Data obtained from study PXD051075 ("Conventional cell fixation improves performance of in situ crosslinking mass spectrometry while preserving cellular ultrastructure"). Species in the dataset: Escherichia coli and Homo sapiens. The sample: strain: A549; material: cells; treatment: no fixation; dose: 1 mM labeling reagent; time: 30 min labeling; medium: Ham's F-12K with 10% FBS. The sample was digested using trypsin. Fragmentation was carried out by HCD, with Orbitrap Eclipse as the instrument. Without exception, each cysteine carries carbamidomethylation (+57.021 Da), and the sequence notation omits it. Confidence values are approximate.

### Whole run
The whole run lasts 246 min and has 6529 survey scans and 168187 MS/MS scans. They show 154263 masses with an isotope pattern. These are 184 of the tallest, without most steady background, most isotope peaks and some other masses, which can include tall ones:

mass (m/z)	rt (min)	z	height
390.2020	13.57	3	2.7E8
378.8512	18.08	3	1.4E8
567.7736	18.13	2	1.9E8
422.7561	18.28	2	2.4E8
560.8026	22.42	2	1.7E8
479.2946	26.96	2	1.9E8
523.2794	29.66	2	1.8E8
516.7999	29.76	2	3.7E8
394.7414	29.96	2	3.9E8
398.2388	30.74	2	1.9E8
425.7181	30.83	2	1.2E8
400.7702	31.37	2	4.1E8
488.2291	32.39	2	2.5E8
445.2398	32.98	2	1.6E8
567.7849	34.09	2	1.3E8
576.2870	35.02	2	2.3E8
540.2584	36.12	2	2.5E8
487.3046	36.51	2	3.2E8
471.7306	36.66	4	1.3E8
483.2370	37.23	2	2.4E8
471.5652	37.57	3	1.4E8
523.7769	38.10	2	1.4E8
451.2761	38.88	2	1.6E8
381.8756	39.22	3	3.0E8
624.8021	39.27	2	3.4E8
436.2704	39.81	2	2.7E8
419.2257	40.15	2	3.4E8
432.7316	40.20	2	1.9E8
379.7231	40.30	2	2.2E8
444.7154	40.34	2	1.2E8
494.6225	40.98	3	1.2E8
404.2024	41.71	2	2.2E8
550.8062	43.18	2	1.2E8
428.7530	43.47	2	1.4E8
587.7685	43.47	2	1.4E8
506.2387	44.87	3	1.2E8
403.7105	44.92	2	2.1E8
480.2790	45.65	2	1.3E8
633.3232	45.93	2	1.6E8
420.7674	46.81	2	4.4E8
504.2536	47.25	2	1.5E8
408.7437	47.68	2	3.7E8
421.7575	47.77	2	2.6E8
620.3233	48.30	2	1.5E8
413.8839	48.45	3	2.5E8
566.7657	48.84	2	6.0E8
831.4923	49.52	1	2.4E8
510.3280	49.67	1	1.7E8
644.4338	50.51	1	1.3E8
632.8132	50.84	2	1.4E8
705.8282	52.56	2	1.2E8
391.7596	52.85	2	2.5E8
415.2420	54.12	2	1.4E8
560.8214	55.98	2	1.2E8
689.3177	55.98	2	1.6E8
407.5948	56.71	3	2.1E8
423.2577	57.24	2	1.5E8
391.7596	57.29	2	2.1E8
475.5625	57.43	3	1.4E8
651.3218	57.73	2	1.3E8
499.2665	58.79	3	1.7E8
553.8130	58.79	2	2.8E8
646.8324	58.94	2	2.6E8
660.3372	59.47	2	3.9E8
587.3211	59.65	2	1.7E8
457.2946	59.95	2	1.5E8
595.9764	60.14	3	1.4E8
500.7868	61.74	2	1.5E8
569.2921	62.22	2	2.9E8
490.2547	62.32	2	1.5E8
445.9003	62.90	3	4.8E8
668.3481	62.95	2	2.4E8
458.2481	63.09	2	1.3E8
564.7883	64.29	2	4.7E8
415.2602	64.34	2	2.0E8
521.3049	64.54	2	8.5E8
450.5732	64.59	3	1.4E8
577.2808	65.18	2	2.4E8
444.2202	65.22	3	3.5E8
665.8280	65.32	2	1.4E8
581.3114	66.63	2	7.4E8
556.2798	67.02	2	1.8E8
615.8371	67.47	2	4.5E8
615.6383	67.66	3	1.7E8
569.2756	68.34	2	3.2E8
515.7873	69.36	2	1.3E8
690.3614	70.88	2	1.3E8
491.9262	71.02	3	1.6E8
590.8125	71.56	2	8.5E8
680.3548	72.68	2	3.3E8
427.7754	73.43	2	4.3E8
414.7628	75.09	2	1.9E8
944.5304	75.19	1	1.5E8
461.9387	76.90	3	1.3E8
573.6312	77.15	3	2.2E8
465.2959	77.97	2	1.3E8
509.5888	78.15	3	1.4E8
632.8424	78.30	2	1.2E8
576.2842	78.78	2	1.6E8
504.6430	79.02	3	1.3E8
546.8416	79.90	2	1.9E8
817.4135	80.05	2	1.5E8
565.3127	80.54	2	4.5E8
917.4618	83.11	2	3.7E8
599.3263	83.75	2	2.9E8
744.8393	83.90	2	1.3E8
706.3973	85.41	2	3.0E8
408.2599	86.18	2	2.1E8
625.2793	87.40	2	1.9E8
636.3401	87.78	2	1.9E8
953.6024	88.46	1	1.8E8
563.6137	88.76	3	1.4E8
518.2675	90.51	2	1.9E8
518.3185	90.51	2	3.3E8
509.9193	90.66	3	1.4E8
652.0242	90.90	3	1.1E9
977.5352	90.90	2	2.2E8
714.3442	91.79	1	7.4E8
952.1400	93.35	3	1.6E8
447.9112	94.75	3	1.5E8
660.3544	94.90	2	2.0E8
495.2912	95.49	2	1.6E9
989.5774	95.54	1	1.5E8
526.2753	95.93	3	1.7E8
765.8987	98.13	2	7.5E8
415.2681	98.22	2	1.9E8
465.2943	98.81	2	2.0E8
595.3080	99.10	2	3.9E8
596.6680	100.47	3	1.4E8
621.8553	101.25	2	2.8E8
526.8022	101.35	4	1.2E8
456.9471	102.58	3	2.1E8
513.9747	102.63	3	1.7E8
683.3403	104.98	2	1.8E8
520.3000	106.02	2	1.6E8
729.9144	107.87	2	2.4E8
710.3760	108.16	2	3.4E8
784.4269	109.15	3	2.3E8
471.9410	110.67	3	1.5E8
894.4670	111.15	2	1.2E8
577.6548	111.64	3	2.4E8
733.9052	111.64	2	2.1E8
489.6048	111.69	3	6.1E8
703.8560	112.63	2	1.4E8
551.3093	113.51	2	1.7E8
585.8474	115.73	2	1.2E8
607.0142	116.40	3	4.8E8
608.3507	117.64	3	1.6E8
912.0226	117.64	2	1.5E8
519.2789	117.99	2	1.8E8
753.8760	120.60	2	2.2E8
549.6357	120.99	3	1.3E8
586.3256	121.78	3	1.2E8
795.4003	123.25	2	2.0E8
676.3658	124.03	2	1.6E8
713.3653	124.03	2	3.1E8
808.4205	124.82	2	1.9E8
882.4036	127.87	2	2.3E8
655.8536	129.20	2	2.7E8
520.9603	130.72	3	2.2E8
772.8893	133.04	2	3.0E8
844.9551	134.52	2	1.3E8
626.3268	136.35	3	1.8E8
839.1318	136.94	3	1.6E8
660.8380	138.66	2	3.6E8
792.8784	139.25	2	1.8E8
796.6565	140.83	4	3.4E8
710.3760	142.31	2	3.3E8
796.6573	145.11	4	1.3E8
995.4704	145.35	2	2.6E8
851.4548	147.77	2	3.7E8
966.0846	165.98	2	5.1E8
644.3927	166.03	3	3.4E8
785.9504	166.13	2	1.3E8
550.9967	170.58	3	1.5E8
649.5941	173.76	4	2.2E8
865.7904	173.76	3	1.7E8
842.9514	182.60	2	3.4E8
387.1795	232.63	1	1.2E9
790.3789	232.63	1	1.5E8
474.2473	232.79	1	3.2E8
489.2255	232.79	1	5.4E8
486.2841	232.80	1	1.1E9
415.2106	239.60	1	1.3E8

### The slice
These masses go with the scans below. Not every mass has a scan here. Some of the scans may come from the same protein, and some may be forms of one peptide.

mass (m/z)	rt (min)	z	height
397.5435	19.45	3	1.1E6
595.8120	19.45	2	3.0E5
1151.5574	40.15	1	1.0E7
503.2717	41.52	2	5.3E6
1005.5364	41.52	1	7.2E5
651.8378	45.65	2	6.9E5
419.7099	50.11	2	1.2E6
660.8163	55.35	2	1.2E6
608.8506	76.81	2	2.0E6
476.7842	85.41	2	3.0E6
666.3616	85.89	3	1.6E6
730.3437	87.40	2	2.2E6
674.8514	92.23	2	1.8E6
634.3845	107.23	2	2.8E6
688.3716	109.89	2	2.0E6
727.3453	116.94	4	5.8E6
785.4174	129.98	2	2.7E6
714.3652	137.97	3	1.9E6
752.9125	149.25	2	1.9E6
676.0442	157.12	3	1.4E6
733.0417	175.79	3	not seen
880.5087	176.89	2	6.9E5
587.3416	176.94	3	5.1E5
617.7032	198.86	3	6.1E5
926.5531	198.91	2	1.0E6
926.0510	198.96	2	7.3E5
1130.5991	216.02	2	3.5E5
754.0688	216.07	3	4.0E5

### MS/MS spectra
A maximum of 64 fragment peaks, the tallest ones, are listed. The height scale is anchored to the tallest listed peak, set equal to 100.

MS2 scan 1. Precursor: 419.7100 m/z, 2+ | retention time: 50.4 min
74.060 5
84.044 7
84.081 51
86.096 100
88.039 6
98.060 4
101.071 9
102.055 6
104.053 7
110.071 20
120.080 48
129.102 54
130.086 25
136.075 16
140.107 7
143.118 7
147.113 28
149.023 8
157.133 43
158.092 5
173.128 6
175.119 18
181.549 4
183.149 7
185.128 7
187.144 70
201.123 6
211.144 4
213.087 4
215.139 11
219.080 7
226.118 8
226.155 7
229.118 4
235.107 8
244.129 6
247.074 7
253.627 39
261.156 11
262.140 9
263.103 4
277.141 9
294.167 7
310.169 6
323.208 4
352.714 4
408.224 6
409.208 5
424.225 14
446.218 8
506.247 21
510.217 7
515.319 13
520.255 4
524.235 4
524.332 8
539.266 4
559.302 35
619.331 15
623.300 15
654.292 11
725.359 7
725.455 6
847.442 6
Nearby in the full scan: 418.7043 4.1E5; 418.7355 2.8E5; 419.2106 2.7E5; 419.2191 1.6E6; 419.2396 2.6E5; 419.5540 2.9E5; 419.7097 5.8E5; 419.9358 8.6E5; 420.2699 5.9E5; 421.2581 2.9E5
First choice: AIDMFNK
Assignment confidence: almost certain
From: Mitochondrial import receptor subunit TOM70 (TOMM70, O94826)
Labelled peaks: 84.081 imm K-NH3, 86.096 imm L/I, 88.039 imm D, 104.053 imm M, 120.080 imm F, 129.102 y1-H2O, 130.086 y1-NH3, 147.113 y1, 157.133 a2, 185.128 b2, 244.129 y2-NH3, 261.156 y2, 408.224 y3, 539.266 y4, 654.292 y5
Further peaks fit a co-eluting peptide: HRPDLIDFDK, 3+, precursor 419.22. Ions: 262.140 y2, 294.167 b2, 409.208 y3, 506.247 b4, 524.235 y4, 619.331 b5, 847.442 b7

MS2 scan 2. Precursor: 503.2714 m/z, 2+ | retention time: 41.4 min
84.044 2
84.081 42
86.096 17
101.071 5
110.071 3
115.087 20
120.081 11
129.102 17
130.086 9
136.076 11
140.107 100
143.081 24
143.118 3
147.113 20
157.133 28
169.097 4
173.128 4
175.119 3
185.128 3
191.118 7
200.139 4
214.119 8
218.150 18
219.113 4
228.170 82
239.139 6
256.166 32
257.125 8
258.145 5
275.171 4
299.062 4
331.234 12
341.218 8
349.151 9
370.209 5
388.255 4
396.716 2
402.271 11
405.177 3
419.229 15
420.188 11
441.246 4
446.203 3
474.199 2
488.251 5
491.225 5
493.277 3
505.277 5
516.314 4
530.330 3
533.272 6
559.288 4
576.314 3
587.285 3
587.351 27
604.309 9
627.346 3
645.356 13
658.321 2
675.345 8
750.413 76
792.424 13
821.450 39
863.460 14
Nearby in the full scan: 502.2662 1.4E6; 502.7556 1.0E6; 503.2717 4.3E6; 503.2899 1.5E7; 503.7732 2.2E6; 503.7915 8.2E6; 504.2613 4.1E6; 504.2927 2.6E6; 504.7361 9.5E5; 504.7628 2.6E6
First choice: AAAFEQLQK
Assignment confidence: almost certain
From: Mitochondrial import receptor subunit TOM70 (TOMM70, O94826)
Labelled peaks: 84.044 imm E-H2O, 84.081 imm K-NH3, 86.096 imm L/I, 101.071 imm Q, 115.087 a2, 120.081 imm F, 129.102 y1-H2O, 130.086 y1-NH3, 143.081 b2, 147.113 y1, 214.119 b3, 258.145 y2-NH3, 275.171 y2, 370.209 internal QLQ, 388.255 y3, 396.716 y6^2+, 405.177 internal FEQ, 516.314 y4, 627.346 y5-H2O, 645.356 y5, 792.424 y6, 863.460 y7

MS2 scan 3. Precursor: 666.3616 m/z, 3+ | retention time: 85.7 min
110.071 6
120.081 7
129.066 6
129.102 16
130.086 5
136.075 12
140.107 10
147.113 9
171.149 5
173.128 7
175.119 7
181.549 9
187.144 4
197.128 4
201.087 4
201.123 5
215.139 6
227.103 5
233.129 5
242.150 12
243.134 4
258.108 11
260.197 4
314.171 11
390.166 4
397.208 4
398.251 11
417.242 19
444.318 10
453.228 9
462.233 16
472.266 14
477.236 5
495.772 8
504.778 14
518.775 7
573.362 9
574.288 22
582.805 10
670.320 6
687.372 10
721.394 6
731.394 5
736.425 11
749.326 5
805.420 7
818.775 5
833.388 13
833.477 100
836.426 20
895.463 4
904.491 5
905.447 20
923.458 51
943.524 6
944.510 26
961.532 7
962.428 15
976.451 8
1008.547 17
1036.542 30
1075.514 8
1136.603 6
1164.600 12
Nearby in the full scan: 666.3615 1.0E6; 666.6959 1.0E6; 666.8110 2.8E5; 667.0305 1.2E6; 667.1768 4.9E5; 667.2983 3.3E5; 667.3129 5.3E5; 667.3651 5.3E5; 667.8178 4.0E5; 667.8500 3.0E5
First choice: IQRPPEDSIQPYEK[+56.0262]IK
Assignment confidence: highly likely
From: UTP--glucose-1-phosphate uridylyltransferase (UGP2, Q16851)
Labelled peaks: 129.102 y1-H2O, 130.086 y1-NH3, 136.075 imm Y, 147.113 y1, 173.128 internal SI-CO, 201.123 internal SI, 227.103 internal PE, 242.150 b2, 260.197 y2, 314.171 internal EK[+56.0262], 390.166 internal PYE, 398.251 b3, 417.242 y6^2+, 444.318 y3, 453.228 b8-H2O^2+, 462.233 b8^2+, 472.266 y7-H2O^2+, 477.236 internal YEK[+56.0262], 518.775 b9^2+, 573.362 y4, 574.288 b10-NH3^2+, 582.805 b10^2+, 687.372 internal PYEK[+56.0262]I, 721.394 b6, 736.425 y5, 833.477 y6, 836.426 b7, 895.463 a8, 905.447 b8-H2O, 923.458 b8, 943.524 y7-H2O, 944.510 y7-NH3, 961.532 y7, 1008.547 a9, 1036.542 b9, 1136.603 a10, 1164.600 b10

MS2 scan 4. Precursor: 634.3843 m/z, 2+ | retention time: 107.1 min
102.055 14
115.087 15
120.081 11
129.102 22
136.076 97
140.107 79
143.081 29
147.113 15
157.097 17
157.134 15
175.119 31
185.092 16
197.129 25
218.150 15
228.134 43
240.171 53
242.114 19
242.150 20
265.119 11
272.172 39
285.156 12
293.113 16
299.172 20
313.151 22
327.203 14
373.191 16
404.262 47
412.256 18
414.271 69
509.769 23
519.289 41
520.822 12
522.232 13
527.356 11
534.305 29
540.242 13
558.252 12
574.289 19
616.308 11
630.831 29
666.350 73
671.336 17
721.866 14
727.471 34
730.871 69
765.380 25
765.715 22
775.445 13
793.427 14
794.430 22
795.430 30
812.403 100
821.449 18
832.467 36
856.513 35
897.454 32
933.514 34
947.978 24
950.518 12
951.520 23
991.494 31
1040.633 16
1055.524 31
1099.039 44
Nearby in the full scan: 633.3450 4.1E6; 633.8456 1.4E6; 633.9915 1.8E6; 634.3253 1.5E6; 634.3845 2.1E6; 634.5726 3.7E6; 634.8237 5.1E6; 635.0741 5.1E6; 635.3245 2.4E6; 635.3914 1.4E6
First choice: INK[+56.0262]ESLLPVAK
Assignment confidence: about even
From: UTP--glucose-1-phosphate uridylyltransferase (UGP2, Q16851), if the peptide is right
Labelled peaks: 102.055 imm E, 129.102 y1-H2O, 147.113 y1, 218.150 y2, 228.134 b2, 412.256 b3, 414.271 y4, 520.822 y9^2+, 527.356 y5, 727.471 y7, 856.513 y8, 1040.633 y9

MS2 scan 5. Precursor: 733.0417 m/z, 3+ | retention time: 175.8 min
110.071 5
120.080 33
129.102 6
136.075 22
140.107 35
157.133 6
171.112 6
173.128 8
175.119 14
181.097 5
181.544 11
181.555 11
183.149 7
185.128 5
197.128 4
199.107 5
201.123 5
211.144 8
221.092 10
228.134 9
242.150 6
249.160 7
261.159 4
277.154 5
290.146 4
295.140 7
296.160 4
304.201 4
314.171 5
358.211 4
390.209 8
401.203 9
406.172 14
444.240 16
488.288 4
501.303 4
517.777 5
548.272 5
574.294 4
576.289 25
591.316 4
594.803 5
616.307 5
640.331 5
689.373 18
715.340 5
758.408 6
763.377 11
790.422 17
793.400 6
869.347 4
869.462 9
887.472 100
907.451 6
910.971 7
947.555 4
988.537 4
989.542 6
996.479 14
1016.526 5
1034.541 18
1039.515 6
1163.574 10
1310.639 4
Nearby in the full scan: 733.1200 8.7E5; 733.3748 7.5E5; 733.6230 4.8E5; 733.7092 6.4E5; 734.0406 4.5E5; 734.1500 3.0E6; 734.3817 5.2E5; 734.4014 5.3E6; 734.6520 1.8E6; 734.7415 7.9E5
First choice: YGGQPLFSEK[+56.0262]FPTLWSGAR
Assignment confidence: highly likely
From: Heterogeneous nuclear ribonucleoprotein U-like protein 2 (HNRNPUL2, Q1KMD3)
Labelled peaks: 120.080 imm F, 136.075 imm Y, 171.112 internal PT-CO, 175.119 y1, 181.097 internal PT-H2O, 183.149 internal PL-CO, 199.107 internal PT, 211.144 internal PL, 221.092 b2, 261.159 internal LF, 296.160 internal EK[+56.0262]-H2O, 314.171 internal EK[+56.0262], 358.211 internal PLF, 390.209 y4, 401.203 internal SEK[+56.0262], 406.172 b4, 444.240 y8^2+, 517.777 y9^2+, 548.272 internal FSEK[+56.0262], 576.289 y5, 616.307 b6, 689.373 y6, 758.408 internal PLFSEK[+56.0262], 763.377 b7, 790.422 y7, 869.462 y8-H2O, 887.472 y8, 1016.526 y9-H2O, 1034.541 y9, 1163.574 b10, 1310.639 b11

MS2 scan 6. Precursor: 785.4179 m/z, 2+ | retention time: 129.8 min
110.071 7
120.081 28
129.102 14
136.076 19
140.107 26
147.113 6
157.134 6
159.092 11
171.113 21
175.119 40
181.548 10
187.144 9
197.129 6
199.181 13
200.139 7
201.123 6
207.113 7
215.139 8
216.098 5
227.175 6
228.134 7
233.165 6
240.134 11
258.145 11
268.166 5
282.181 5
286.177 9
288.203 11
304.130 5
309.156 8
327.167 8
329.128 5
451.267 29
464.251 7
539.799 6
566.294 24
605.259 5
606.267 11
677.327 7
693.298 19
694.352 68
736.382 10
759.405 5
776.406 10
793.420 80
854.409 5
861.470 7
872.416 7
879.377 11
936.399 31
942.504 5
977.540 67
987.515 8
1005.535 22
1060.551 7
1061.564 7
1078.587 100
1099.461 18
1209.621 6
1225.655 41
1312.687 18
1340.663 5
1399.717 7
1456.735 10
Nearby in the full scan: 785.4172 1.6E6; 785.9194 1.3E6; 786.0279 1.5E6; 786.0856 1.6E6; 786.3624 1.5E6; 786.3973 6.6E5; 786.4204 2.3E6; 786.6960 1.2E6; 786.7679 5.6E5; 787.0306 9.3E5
First choice: LGSSFTK[+56.0262]VQDYLR
Assignment confidence: highly likely
From: UTP--glucose-1-phosphate uridylyltransferase (UGP2, Q16851)
Labelled peaks: 120.081 imm F, 136.076 imm Y, 171.113 b2, 175.119 y1, 200.139 internal VQ-CO, 228.134 internal VQ, 240.134 b3-H2O, 258.145 b3, 268.166 internal TK[+56.0262]-H2O, 286.177 internal TK[+56.0262], 288.203 y2, 327.167 b4-H2O, 451.267 y3, 539.799 y8^2+, 566.294 y4, 677.327 y5-NH3, 694.352 y5, 759.405 b7-H2O, 776.406 precursor-H2O^2+, 793.420 y6, 977.540 y7, 987.515 b9-NH3, 1061.564 y8-NH3, 1078.587 y8, 1225.655 y9, 1312.687 y10, 1399.717 y11, 1456.735 y12

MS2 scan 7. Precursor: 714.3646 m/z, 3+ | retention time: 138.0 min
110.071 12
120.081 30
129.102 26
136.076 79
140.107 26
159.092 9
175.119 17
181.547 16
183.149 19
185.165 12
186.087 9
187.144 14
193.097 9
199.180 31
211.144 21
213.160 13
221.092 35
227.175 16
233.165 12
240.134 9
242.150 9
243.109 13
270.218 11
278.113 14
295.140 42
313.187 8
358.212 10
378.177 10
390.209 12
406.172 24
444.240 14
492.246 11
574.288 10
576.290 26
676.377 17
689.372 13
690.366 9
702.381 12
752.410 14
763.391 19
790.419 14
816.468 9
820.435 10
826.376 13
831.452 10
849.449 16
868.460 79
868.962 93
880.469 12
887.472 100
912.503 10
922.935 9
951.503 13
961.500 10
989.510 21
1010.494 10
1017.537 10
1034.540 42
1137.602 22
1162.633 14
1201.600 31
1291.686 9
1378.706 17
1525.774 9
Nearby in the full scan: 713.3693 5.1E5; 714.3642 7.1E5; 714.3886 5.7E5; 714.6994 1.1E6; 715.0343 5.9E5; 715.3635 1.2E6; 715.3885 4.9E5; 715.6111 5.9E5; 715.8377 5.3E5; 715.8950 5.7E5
Against scan 5, this peptide measures about 56.03 Da lighter. Recurring here: that scan's y1, y4, y5, y6, y7, y8, y8^2+ and y9.
First choice: YGGQPLFSEKFPTLWSGAR
Assignment confidence: almost certain
From: Heterogeneous nuclear ribonucleoprotein U-like protein 2 (HNRNPUL2, Q1KMD3)
Labelled peaks: 120.081 imm F, 136.076 imm Y, 159.092 imm W, 175.119 y1, 183.149 internal PL-CO, 186.087 internal GQ, 193.097 a2, 211.144 internal PL, 221.092 b2, 243.109 internal GGQ, 278.113 b3, 358.212 internal PLF, 378.177 a4, 390.209 y4, 406.172 b4, 444.240 y8^2+, 492.246 internal FSEK, 574.288 internal PLFSE, 576.290 y5, 689.372 y6, 702.381 internal PLFSEK, 790.419 y7, 868.460 y15^2+, 868.962 y15^2+ 13C, 887.472 y8, 989.510 y18^2+, 1034.540 y9, 1162.633 y10, 1291.686 y11, 1378.706 y12, 1525.774 y13

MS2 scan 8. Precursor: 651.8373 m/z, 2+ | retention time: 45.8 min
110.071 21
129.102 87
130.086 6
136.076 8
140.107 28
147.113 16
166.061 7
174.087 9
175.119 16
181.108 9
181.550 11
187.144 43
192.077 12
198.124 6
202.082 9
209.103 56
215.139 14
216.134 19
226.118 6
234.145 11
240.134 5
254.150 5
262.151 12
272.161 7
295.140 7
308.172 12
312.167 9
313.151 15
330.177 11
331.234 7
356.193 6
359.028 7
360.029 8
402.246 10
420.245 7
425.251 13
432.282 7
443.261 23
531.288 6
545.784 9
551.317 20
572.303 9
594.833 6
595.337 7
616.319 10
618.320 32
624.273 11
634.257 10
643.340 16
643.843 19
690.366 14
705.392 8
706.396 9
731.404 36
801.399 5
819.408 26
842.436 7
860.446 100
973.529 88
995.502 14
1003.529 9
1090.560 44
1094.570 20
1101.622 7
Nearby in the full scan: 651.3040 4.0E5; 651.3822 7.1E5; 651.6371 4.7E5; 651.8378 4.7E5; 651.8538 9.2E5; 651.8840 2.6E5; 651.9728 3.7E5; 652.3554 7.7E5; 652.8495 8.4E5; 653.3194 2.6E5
First choice: AHVDEFK[+56.0262]SVSK
Assignment confidence: highly likely
From: UTP--glucose-1-phosphate uridylyltransferase (UGP2, Q16851)
Labelled peaks: 110.071 imm H, 129.102 y1-H2O, 130.086 y1-NH3, 147.113 y1, 181.108 a2, 209.103 b2, 216.134 y2-H2O, 234.145 y2, 308.172 b3, 420.245 y4, 616.319 y10^2+, 995.502 y8, 1094.570 y9

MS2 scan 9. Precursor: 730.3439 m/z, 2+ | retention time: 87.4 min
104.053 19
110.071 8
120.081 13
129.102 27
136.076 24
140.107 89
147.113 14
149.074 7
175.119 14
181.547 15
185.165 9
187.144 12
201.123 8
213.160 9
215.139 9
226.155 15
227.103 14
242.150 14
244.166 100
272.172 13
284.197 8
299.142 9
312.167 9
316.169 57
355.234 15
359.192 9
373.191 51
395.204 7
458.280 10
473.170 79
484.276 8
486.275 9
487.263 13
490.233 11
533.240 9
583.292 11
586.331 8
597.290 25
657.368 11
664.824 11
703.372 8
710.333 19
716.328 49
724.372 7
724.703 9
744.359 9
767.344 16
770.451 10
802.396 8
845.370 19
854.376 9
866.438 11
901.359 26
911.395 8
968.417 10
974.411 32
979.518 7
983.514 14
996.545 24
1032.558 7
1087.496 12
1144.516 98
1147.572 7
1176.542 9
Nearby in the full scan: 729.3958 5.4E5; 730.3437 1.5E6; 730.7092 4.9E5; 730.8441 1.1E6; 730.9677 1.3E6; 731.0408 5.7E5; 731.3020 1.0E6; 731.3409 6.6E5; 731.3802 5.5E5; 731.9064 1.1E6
First choice: MK[+56.0262]GLEEPEMDPK
Assignment confidence: highly likely
From: Heterogeneous nuclear ribonucleoprotein U-like protein 2 (HNRNPUL2, Q1KMD3)
Labelled peaks: 104.053 imm M, 129.102 y1-H2O, 147.113 y1, 226.155 y2-H2O, 227.103 internal EP, 242.150 internal K[+56.0262]G, 244.166 y2, 299.142 b2-NH3, 316.169 b2, 355.234 internal K[+56.0262]GL, 359.192 y3, 373.191 b3, 458.280 a4, 473.170 internal PEMD, 484.276 internal K[+56.0262]GLE, 486.275 b4, 490.233 y4, 664.824 y11^2+, 716.328 y6, 744.359 b6, 845.370 y7, 974.411 y8, 1087.496 y9, 1144.516 y10

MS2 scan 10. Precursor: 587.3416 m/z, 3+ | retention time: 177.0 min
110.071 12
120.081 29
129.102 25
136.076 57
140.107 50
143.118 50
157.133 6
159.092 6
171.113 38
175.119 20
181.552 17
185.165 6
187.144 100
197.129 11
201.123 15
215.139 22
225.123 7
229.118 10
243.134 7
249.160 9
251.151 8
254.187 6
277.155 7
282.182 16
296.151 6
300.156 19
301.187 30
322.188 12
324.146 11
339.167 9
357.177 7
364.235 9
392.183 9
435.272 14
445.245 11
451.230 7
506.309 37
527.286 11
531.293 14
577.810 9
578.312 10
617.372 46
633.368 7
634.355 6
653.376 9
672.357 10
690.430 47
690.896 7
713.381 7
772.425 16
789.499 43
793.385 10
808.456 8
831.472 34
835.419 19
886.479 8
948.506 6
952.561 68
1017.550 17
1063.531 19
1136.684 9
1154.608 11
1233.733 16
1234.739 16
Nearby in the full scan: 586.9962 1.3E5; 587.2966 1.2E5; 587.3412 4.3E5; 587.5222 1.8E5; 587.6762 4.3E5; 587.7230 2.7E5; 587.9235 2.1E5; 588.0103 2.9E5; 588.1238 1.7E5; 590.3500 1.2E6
First choice: AVELNPK[+56.0262]YVK[+56.0262]ALFR
Assignment confidence: highly likely
From: Mitochondrial import receptor subunit TOM70 (TOMM70, O94826)
Labelled peaks: 120.081 imm F, 136.076 imm Y, 143.118 a2, 171.113 b2, 175.119 y1, 201.123 internal VE-CO, 215.139 internal EL-CO, 225.123 internal EL-H2O, 229.118 internal VE, 243.134 internal EL, 254.187 internal PK[+56.0262]-CO, 282.182 internal PK[+56.0262], 300.156 b3, 322.188 y2, 339.167 internal ELN-H2O, 357.177 internal ELN, 435.272 y3, 445.245 internal PK[+56.0262]Y, 506.309 y4, 527.286 b5, 617.372 y9^2+, 690.430 y5, 789.499 y6, 808.456 b7, 952.561 y7, 1136.684 y8, 1233.733 y9, 1234.739 y9 13C

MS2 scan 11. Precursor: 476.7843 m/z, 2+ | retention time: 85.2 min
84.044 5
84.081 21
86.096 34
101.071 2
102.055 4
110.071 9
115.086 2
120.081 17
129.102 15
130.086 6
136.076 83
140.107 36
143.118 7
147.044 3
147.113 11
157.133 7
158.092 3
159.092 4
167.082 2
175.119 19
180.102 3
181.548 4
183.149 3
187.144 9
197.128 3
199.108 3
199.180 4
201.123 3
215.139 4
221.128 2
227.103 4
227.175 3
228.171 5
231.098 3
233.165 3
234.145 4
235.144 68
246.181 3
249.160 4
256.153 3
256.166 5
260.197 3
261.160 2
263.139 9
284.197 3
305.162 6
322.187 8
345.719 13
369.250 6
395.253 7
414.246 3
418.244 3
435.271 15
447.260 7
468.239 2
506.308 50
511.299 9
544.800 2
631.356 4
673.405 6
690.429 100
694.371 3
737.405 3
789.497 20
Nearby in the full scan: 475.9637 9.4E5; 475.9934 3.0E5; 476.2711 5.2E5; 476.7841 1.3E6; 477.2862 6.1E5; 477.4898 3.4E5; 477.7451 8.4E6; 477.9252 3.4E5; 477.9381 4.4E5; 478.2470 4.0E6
Relative to scan 10, the neutral mass is about 807.45 Da lighter. Shared peaks include that scan's y1, y2, y3, y4, y5 and y6.
First choice: YVK[+56.0262]ALFR
Assignment confidence: highly likely
From: Mitochondrial import receptor subunit TOM70 (TOMM70, O94826)
Labelled peaks: 86.096 imm L/I, 120.081 imm F, 136.076 imm Y, 158.092 y1-NH3, 175.119 y1, 228.171 internal K[+56.0262]A-CO, 233.165 internal LF-CO, 235.144 a2, 256.166 internal K[+56.0262]A, 261.160 internal LF, 263.139 b2, 284.197 internal VK[+56.0262], 305.162 y2-NH3, 322.187 y2, 345.719 y5^2+, 369.250 internal K[+56.0262]AL, 395.253 y6^2+, 418.244 y3-NH3, 435.271 y3, 447.260 b3, 506.308 y4, 673.405 y5-NH3, 690.429 y5, 789.497 y6

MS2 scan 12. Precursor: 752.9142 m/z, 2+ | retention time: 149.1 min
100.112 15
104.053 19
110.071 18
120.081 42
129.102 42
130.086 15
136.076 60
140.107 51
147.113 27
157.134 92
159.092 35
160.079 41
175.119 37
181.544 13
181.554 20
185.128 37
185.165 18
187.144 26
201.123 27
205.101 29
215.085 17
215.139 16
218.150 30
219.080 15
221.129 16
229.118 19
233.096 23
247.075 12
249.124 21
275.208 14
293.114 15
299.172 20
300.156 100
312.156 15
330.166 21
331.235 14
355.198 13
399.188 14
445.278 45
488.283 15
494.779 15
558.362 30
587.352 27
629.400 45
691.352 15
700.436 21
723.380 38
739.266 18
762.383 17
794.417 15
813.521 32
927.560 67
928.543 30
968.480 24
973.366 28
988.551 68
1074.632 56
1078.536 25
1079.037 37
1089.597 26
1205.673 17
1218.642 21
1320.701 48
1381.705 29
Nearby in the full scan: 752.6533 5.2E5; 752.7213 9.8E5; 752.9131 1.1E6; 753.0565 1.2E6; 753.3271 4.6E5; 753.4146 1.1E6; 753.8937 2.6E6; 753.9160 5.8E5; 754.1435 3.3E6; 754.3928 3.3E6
Relative to scan 1, the neutral mass is about 666.41 Da heavier. Recurring here: that scan's b2 and y1. Shifted by that mass: scan 1's y2 to 927.560 (y8 here), y3 to 1074.632 (y9 here), y4 to 1205.673 (y10 here), y5 to 1320.701 (y11 here).
First choice: AIDMFNK[+56.0262]AINLAK
Assignment confidence: highly likely
From: Mitochondrial import receptor subunit TOM70 (TOMM70, O94826)
Labelled peaks: 104.053 imm M, 120.081 imm F, 129.102 y1-H2O, 130.086 y1-NH3, 147.113 y1, 157.134 a2, 185.128 b2, 201.123 y2-NH3, 218.150 y2, 299.172 internal AIN, 300.156 b3, 331.235 y3, 445.278 y4, 558.362 y5, 629.400 y6, 813.521 y7, 927.560 y8, 1074.632 y9, 1205.673 y10, 1320.701 y11

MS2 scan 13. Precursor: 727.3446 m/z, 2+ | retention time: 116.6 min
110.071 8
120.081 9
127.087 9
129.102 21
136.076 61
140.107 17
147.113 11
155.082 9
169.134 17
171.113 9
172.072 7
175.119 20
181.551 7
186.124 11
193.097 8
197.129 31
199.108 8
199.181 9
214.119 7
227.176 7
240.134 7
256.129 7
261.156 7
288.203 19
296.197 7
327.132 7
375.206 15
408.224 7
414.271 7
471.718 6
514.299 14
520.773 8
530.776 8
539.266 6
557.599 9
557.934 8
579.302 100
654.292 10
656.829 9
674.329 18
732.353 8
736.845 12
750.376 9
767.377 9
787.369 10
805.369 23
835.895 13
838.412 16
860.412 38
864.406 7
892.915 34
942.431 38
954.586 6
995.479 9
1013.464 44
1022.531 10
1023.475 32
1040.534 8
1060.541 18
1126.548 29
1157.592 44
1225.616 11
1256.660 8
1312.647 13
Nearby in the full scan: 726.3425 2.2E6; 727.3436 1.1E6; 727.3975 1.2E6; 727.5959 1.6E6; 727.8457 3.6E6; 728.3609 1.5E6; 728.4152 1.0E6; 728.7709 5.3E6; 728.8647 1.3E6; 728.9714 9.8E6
First choice: GNMEK[+56.0262]AIDMFNK
Assignment confidence: about even
From: Mitochondrial import receptor subunit TOM70 (TOMM70, O94826), if the peptide is right
Labelled peaks: 120.081 imm F, 129.102 y1-H2O, 147.113 y1, 172.072 b2, 261.156 y2, 408.224 y3, 539.266 y4, 654.292 y5, 767.377 y6, 838.412 y7, 1022.531 y8

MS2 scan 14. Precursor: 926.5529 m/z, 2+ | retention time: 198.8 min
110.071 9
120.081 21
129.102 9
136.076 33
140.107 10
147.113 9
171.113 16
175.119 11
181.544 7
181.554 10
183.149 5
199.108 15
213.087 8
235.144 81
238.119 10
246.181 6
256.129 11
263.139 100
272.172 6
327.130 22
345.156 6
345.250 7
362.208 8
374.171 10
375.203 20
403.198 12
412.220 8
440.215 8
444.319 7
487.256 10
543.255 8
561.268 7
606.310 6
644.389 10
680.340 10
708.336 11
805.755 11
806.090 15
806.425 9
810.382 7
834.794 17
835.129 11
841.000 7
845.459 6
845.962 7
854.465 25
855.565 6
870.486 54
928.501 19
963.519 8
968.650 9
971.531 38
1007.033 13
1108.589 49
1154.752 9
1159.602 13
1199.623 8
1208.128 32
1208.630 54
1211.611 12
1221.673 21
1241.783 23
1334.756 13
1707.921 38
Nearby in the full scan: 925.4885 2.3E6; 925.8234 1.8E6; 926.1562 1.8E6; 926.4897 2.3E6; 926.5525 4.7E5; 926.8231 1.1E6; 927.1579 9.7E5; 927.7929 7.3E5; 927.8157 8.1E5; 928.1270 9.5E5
First choice: GLPDNISSVLNK[+56.0262]LVVVK at M+1
Assignment confidence: about even
From: UTP--glucose-1-phosphate uridylyltransferase (UGP2, Q16851), if the peptide is right
Labelled peaks: 129.102 y1-H2O, 147.113 y1, 171.113 b2, 246.181 y2, 345.250 y3, 444.319 y4, 841.000 y15^2+, 855.565 y7, 968.650 y8, 1154.752 y10, 1241.783 y11

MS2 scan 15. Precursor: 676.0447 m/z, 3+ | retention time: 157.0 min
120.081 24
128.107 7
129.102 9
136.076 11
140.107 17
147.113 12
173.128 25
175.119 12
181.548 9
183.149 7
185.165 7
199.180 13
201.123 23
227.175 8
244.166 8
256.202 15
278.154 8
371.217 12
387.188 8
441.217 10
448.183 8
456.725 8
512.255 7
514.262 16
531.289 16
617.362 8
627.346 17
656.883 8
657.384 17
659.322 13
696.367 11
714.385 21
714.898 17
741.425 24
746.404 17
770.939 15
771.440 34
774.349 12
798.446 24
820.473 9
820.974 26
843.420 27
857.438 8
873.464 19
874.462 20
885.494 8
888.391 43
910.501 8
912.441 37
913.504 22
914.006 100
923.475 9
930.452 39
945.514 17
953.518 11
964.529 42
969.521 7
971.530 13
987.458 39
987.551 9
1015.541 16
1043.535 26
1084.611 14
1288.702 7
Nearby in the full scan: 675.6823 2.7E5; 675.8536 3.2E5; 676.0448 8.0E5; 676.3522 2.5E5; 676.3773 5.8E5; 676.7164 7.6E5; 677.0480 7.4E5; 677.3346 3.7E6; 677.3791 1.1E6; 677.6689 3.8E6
First choice: VTGEVLDILTRLPESVER
Assignment confidence: highly likely
From: Flotillin-1 (FLOT1, O75955)
Labelled peaks: 173.128 a2, 175.119 y1, 201.123 b2, 387.188 b4, 656.883 y11^2+, 770.939 y13^2+, 820.473 y14^2+, 913.504 y16^2+

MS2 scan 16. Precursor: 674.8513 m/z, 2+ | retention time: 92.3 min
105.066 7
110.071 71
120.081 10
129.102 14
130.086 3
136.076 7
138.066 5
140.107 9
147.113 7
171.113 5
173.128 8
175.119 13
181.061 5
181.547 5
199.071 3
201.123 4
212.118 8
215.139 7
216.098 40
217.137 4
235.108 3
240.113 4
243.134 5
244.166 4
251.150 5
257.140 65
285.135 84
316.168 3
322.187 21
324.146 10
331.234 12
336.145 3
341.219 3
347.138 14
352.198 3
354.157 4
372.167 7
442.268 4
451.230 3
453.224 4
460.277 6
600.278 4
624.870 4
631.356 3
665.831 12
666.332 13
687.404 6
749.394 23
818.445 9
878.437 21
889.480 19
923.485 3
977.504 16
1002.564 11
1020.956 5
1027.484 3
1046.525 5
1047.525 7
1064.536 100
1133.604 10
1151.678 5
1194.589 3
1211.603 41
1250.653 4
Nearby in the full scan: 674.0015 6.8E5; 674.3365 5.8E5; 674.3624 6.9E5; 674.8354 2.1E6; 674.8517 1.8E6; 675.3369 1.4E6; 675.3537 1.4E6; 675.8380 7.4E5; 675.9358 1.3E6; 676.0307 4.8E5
First choice: SQMLAMNIEK[+56.0262]K
Assignment confidence: highly likely
From: Eukaryotic translation initiation factor 3 subunit E (EIF3E, P60228)
Labelled peaks: 129.102 y1-H2O, 130.086 y1-NH3, 147.113 y1, 199.071 b2-NH3, 216.098 b2, 331.234 y2, 347.138 b3, 442.268 y3-H2O, 460.277 y3, 666.332 precursor-NH3^2+, 687.404 y5, 818.445 y6, 889.480 y7, 1002.564 y8, 1133.604 y9

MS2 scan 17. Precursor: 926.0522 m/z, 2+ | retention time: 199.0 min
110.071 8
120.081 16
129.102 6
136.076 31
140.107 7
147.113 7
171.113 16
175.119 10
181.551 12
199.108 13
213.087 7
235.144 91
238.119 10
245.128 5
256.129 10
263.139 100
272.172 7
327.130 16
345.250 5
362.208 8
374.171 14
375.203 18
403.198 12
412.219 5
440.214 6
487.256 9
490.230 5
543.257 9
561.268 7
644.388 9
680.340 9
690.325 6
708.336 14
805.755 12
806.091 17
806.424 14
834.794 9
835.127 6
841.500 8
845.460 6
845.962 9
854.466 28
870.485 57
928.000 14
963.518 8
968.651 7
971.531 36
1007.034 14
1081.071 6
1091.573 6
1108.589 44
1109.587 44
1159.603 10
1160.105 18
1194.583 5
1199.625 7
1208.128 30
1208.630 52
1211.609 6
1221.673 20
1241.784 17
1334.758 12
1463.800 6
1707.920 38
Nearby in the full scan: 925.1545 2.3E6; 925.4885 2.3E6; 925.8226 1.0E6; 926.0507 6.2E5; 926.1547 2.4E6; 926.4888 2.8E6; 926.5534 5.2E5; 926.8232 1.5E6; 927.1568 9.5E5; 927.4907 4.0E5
First choice: GLPDNISSVLNK[+56.0262]LVVVK
Assignment confidence: less likely
From: UTP--glucose-1-phosphate uridylyltransferase (UGP2, Q16851), if the peptide is right
Labelled peaks: 129.102 y1-H2O, 147.113 y1, 171.113 b2, 345.250 y3, 968.651 y8, 1241.784 y11

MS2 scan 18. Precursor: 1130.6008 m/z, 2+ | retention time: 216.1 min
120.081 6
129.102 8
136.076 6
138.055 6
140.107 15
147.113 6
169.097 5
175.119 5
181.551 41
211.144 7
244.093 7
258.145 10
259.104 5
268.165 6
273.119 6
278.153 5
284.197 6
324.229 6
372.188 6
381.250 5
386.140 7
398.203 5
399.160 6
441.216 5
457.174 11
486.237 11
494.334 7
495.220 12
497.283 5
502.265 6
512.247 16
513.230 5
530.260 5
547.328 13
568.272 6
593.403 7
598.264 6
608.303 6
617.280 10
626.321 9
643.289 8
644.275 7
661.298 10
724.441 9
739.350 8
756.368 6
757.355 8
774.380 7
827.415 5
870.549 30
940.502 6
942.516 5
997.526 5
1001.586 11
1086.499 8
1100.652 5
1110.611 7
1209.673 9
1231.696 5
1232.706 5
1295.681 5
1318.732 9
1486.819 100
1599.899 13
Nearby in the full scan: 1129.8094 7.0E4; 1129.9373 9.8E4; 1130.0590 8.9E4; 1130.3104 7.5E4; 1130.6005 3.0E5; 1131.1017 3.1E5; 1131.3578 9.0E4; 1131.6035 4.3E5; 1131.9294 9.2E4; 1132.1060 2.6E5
First choice: MSANSGLLPASMVMPLLGLVMK
Assignment confidence: highly likely
From: Dolichol kinase (DOLK, Q9UPQ8)
Labelled peaks: 129.102 y1-H2O, 147.113 y1, 258.145 internal SGL, 259.104 internal NSG, 273.119 internal SAN, 278.153 y2, 284.197 internal GLL, 324.229 internal LLP, 372.188 internal NSGL, 381.250 internal GLLP, 486.237 internal PASMV, 494.334 internal PLLGL, 547.328 y5, 593.403 internal PLLGLV, 617.280 internal PASMVM, 643.289 b7-H2O, 644.275 b7-NH3, 661.298 b7, 756.368 b8-H2O, 757.355 b8-NH3, 774.380 b8, 870.549 y8, 1001.586 y9, 1100.652 y10, 1231.696 y11, 1232.706 y11 13C, 1318.732 y12, 1486.819 y14, 1599.899 y15

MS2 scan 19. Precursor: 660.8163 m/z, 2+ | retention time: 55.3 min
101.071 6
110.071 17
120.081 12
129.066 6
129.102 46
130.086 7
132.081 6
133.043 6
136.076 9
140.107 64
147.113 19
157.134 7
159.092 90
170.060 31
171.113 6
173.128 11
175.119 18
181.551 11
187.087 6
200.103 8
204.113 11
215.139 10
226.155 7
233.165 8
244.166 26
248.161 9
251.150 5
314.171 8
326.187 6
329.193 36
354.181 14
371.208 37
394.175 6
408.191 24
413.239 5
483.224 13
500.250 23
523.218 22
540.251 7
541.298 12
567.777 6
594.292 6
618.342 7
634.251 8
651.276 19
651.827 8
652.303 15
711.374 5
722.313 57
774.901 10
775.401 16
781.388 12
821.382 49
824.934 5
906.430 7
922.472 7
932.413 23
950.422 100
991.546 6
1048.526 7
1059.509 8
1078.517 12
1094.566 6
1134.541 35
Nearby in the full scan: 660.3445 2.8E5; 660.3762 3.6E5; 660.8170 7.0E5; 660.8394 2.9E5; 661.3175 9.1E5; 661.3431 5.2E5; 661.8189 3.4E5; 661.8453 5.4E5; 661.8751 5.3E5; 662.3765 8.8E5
First choice: WK[+56.0262]EVAQDCTK
Assignment confidence: highly likely
From: Mitochondrial import receptor subunit TOM70 (TOMM70, O94826)
Labelled peaks: 101.071 imm Q, 129.102 y1-H2O, 130.086 y1-NH3, 133.043 imm C(cam), 147.113 y1, 159.092 imm W, 171.113 internal VA, 200.103 internal AQ, 248.161 y2, 314.171 internal K[+56.0262]E, 354.181 b2-NH3, 371.208 b2, 408.191 y3, 413.239 internal K[+56.0262]EV, 483.224 b3-NH3, 500.250 b3, 523.218 y4, 567.777 y9^2+, 634.251 y5-NH3, 651.276 y5, 652.303 precursor-NH3^2+, 722.313 y6, 781.388 b6-NH3, 821.382 y7, 932.413 y8-H2O, 950.422 y8, 1134.541 y9

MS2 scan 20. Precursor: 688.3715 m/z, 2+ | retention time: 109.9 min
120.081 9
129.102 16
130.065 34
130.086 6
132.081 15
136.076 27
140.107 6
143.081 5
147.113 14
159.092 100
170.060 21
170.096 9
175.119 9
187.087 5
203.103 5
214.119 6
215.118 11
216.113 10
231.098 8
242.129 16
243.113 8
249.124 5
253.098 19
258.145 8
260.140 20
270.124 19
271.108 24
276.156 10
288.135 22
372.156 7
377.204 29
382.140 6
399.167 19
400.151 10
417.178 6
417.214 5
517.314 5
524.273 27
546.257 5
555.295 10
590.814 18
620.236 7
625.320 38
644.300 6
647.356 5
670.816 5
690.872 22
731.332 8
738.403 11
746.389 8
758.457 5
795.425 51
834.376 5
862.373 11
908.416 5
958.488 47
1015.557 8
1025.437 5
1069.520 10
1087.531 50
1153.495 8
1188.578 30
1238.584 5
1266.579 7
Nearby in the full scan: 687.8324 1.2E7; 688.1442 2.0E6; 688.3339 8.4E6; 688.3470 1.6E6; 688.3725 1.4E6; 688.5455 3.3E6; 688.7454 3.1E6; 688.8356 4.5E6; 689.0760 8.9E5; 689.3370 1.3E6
Compared with scan 2, this peptide measures about 370.20 Da heavier. Recurring here: that scan's b2, b3 and y1. Moved by the same mass: scan 2's y3 to 758.457 (y5 here), y5 to 1015.557 (y7 here).
First choice: AAAFEQLQK[+56.0262]WK
Assignment confidence: more likely than not
From: Mitochondrial import receptor subunit TOM70 (TOMM70, O94826), if the peptide is right
Labelled peaks: 120.081 imm F, 129.102 y1-H2O, 130.086 y1-NH3, 143.081 b2, 147.113 y1, 159.092 imm W, 214.119 b3, 517.314 y3, 758.457 y5, 1015.557 y7

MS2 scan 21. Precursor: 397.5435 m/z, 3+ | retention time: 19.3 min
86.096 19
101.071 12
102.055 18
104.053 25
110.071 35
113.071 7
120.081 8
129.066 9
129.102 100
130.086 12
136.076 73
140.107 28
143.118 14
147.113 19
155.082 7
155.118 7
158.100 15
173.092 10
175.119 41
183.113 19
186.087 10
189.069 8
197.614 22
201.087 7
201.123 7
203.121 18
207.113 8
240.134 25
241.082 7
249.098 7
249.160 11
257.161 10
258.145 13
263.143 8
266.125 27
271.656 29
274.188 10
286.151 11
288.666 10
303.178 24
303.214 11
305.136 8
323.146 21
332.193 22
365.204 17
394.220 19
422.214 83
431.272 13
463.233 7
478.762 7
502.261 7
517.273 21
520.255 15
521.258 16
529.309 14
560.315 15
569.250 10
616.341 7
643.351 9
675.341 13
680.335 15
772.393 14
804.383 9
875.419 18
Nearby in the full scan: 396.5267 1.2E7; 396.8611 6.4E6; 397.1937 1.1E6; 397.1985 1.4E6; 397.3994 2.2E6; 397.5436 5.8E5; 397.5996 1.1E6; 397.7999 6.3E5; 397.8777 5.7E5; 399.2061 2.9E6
First choice: YAK[+56.0262]ENPEKR
Assignment confidence: highly likely
From: Heterogeneous nuclear ribonucleoprotein U-like protein 2 (HNRNPUL2, Q1KMD3)
Labelled peaks: 102.055 imm E, 136.076 imm Y, 175.119 y1, 207.113 a2, 266.125 b4-NH3^2+, 303.214 y2, 323.146 b5-NH3^2+, 478.762 y7^2+, 529.309 y4, 643.351 y5, 772.393 y6

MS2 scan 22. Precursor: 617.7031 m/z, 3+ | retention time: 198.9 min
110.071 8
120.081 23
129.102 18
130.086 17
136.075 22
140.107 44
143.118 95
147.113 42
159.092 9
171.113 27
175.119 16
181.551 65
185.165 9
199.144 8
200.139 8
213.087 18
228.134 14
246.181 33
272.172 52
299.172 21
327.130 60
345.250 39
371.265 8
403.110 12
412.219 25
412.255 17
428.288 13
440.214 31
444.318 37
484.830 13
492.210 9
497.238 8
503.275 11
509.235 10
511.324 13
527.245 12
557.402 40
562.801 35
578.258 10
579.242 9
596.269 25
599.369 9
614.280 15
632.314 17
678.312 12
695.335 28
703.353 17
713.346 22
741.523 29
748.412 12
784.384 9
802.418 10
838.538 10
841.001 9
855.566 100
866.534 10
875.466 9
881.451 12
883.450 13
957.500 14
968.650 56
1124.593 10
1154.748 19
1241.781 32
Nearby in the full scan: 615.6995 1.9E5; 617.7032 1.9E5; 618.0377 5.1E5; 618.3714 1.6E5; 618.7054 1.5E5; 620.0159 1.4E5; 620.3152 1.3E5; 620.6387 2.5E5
First choice: GLPDNISSVLNK[+56.0262]LVVVK
Assignment confidence: highly likely
From: UTP--glucose-1-phosphate uridylyltransferase (UGP2, Q16851)
Labelled peaks: 129.102 y1-H2O, 130.086 y1-NH3, 143.118 a2, 147.113 y1, 171.113 b2, 199.144 internal VV, 200.139 internal NI-CO, 213.087 internal PD, 228.134 internal NI, 246.181 y2, 299.172 internal NK[+56.0262], 327.130 internal PDN, 345.250 y3, 371.265 y6^2+, 412.255 internal LNK[+56.0262], 428.288 y7^2+, 440.214 internal LPDN, 444.318 y4, 484.830 y8^2+, 497.238 b5, 511.324 internal VLNK[+56.0262], 527.245 internal PDNIS, 557.402 y5, 614.280 internal PDNISS, 741.523 y6, 784.384 b8, 838.538 y7-NH3, 841.001 y15^2+, 855.566 y7, 883.450 b9, 968.650 y8, 1154.748 y10, 1241.781 y11

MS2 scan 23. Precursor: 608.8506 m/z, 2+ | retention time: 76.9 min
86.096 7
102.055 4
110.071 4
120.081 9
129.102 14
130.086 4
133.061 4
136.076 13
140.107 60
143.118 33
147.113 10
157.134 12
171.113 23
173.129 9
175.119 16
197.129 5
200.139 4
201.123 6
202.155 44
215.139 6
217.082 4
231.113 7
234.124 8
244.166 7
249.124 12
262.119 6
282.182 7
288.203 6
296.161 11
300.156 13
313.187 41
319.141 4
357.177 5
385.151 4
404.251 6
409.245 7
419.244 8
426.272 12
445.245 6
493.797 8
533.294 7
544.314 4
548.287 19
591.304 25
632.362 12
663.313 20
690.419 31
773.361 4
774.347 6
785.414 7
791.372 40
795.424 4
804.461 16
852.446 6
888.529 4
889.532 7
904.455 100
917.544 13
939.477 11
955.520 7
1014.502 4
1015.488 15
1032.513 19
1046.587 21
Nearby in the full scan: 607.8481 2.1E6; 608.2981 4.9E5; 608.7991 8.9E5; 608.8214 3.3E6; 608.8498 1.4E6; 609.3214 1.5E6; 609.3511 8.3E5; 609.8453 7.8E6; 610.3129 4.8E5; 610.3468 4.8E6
Relative to scan 10, this peptide measures about 543.32 Da lighter. Shared peaks include scan 10's b2 and b3. Shifted by that mass: scan 10's y5 to 147.113 (y1 here), y7 to 409.245 (y3 here), y9 to 690.419 (y5 here).
First choice: AVELNPK[+56.0262]YVK
Assignment confidence: highly likely
From: Mitochondrial import receptor subunit TOM70 (TOMM70, O94826)
Labelled peaks: 86.096 imm L/I, 102.055 imm E, 129.102 y1-H2O, 130.086 y1-NH3, 136.076 imm Y, 143.118 a2, 147.113 y1, 171.113 b2, 300.156 b3, 357.177 internal ELN, 409.245 y3, 445.245 internal PK[+56.0262]Y, 544.314 internal PK[+56.0262]YV, 690.419 y5, 804.461 y6, 917.544 y7, 1046.587 y8

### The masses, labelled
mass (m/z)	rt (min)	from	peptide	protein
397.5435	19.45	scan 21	YAK[+56.0262]ENPEKR	HNRNPUL2
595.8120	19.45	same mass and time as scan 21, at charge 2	YAK[+56.0262]ENPEKR	HNRNPUL2
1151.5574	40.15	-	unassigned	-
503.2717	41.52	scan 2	AAAFEQLQK	TOMM70
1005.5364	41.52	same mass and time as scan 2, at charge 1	AAAFEQLQK	TOMM70
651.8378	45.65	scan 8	AHVDEFK[+56.0262]SVSK	UGP2
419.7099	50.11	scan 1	AIDMFNK	TOMM70
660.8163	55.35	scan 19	WK[+56.0262]EVAQDCTK	TOMM70
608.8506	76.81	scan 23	AVELNPK[+56.0262]YVK	TOMM70
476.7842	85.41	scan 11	YVK[+56.0262]ALFR	TOMM70
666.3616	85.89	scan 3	IQRPPEDSIQPYEK[+56.0262]IK	UGP2
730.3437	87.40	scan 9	MK[+56.0262]GLEEPEMDPK	HNRNPUL2
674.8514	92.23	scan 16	SQMLAMNIEK[+56.0262]K	EIF3E
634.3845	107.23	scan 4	INK[+56.0262]ESLLPVAK (only a guess)	UGP2, if the peptide is right
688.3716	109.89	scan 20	AAAFEQLQK[+56.0262]WK (uncertain)	TOMM70, if the peptide is right
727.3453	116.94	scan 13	GNMEK[+56.0262]AIDMFNK (only a guess)	TOMM70, if the peptide is right
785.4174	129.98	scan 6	LGSSFTK[+56.0262]VQDYLR	UGP2
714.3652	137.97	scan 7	YGGQPLFSEKFPTLWSGAR	HNRNPUL2
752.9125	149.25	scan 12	AIDMFNK[+56.0262]AINLAK	TOMM70
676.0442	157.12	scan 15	VTGEVLDILTRLPESVER	FLOT1
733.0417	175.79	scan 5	YGGQPLFSEK[+56.0262]FPTLWSGAR	HNRNPUL2
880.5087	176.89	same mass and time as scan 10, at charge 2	AVELNPK[+56.0262]YVK[+56.0262]ALFR	TOMM70
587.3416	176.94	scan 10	AVELNPK[+56.0262]YVK[+56.0262]ALFR	TOMM70
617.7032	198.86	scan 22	GLPDNISSVLNK[+56.0262]LVVVK	UGP2
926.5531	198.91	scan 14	GLPDNISSVLNK[+56.0262]LVVVK at M+1 (only a guess)	UGP2, if the peptide is right
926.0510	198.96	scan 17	GLPDNISSVLNK[+56.0262]LVVVK (only a guess)	UGP2, if the peptide is right
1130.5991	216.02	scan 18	MSANSGLLPASMVMPLLGLVMK	DOLK
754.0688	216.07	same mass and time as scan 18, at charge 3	MSANSGLLPASMVMPLLGLVMK	DOLK

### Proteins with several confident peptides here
- Scans 1, 2, 10, 11, 12, 19 and 23: 7 peptides of Mitochondrial import receptor subunit TOM70 (TOMM70, O94826). These scans cover residues 160-192 and 564-576 of its 608 residues. Scans 13 and 20 may belong here too.
- Scans 3, 6, 8 and 22: 4 peptides of UTP--glucose-1-phosphate uridylyltransferase (UGP2, Q16851). These scans cover residues 78-93, 96-112, 313-323 and 432-444 of its 508 residues. Scans 4, 14 and 17 may belong here too.
- Scans 5, 7, 9 and 21: 3 peptides of Heterogeneous nuclear ribonucleoprotein U-like protein 2 (HNRNPUL2, Q1KMD3). These scans cover residues 264-282, 472-480 and 495-506 of its 747 residues.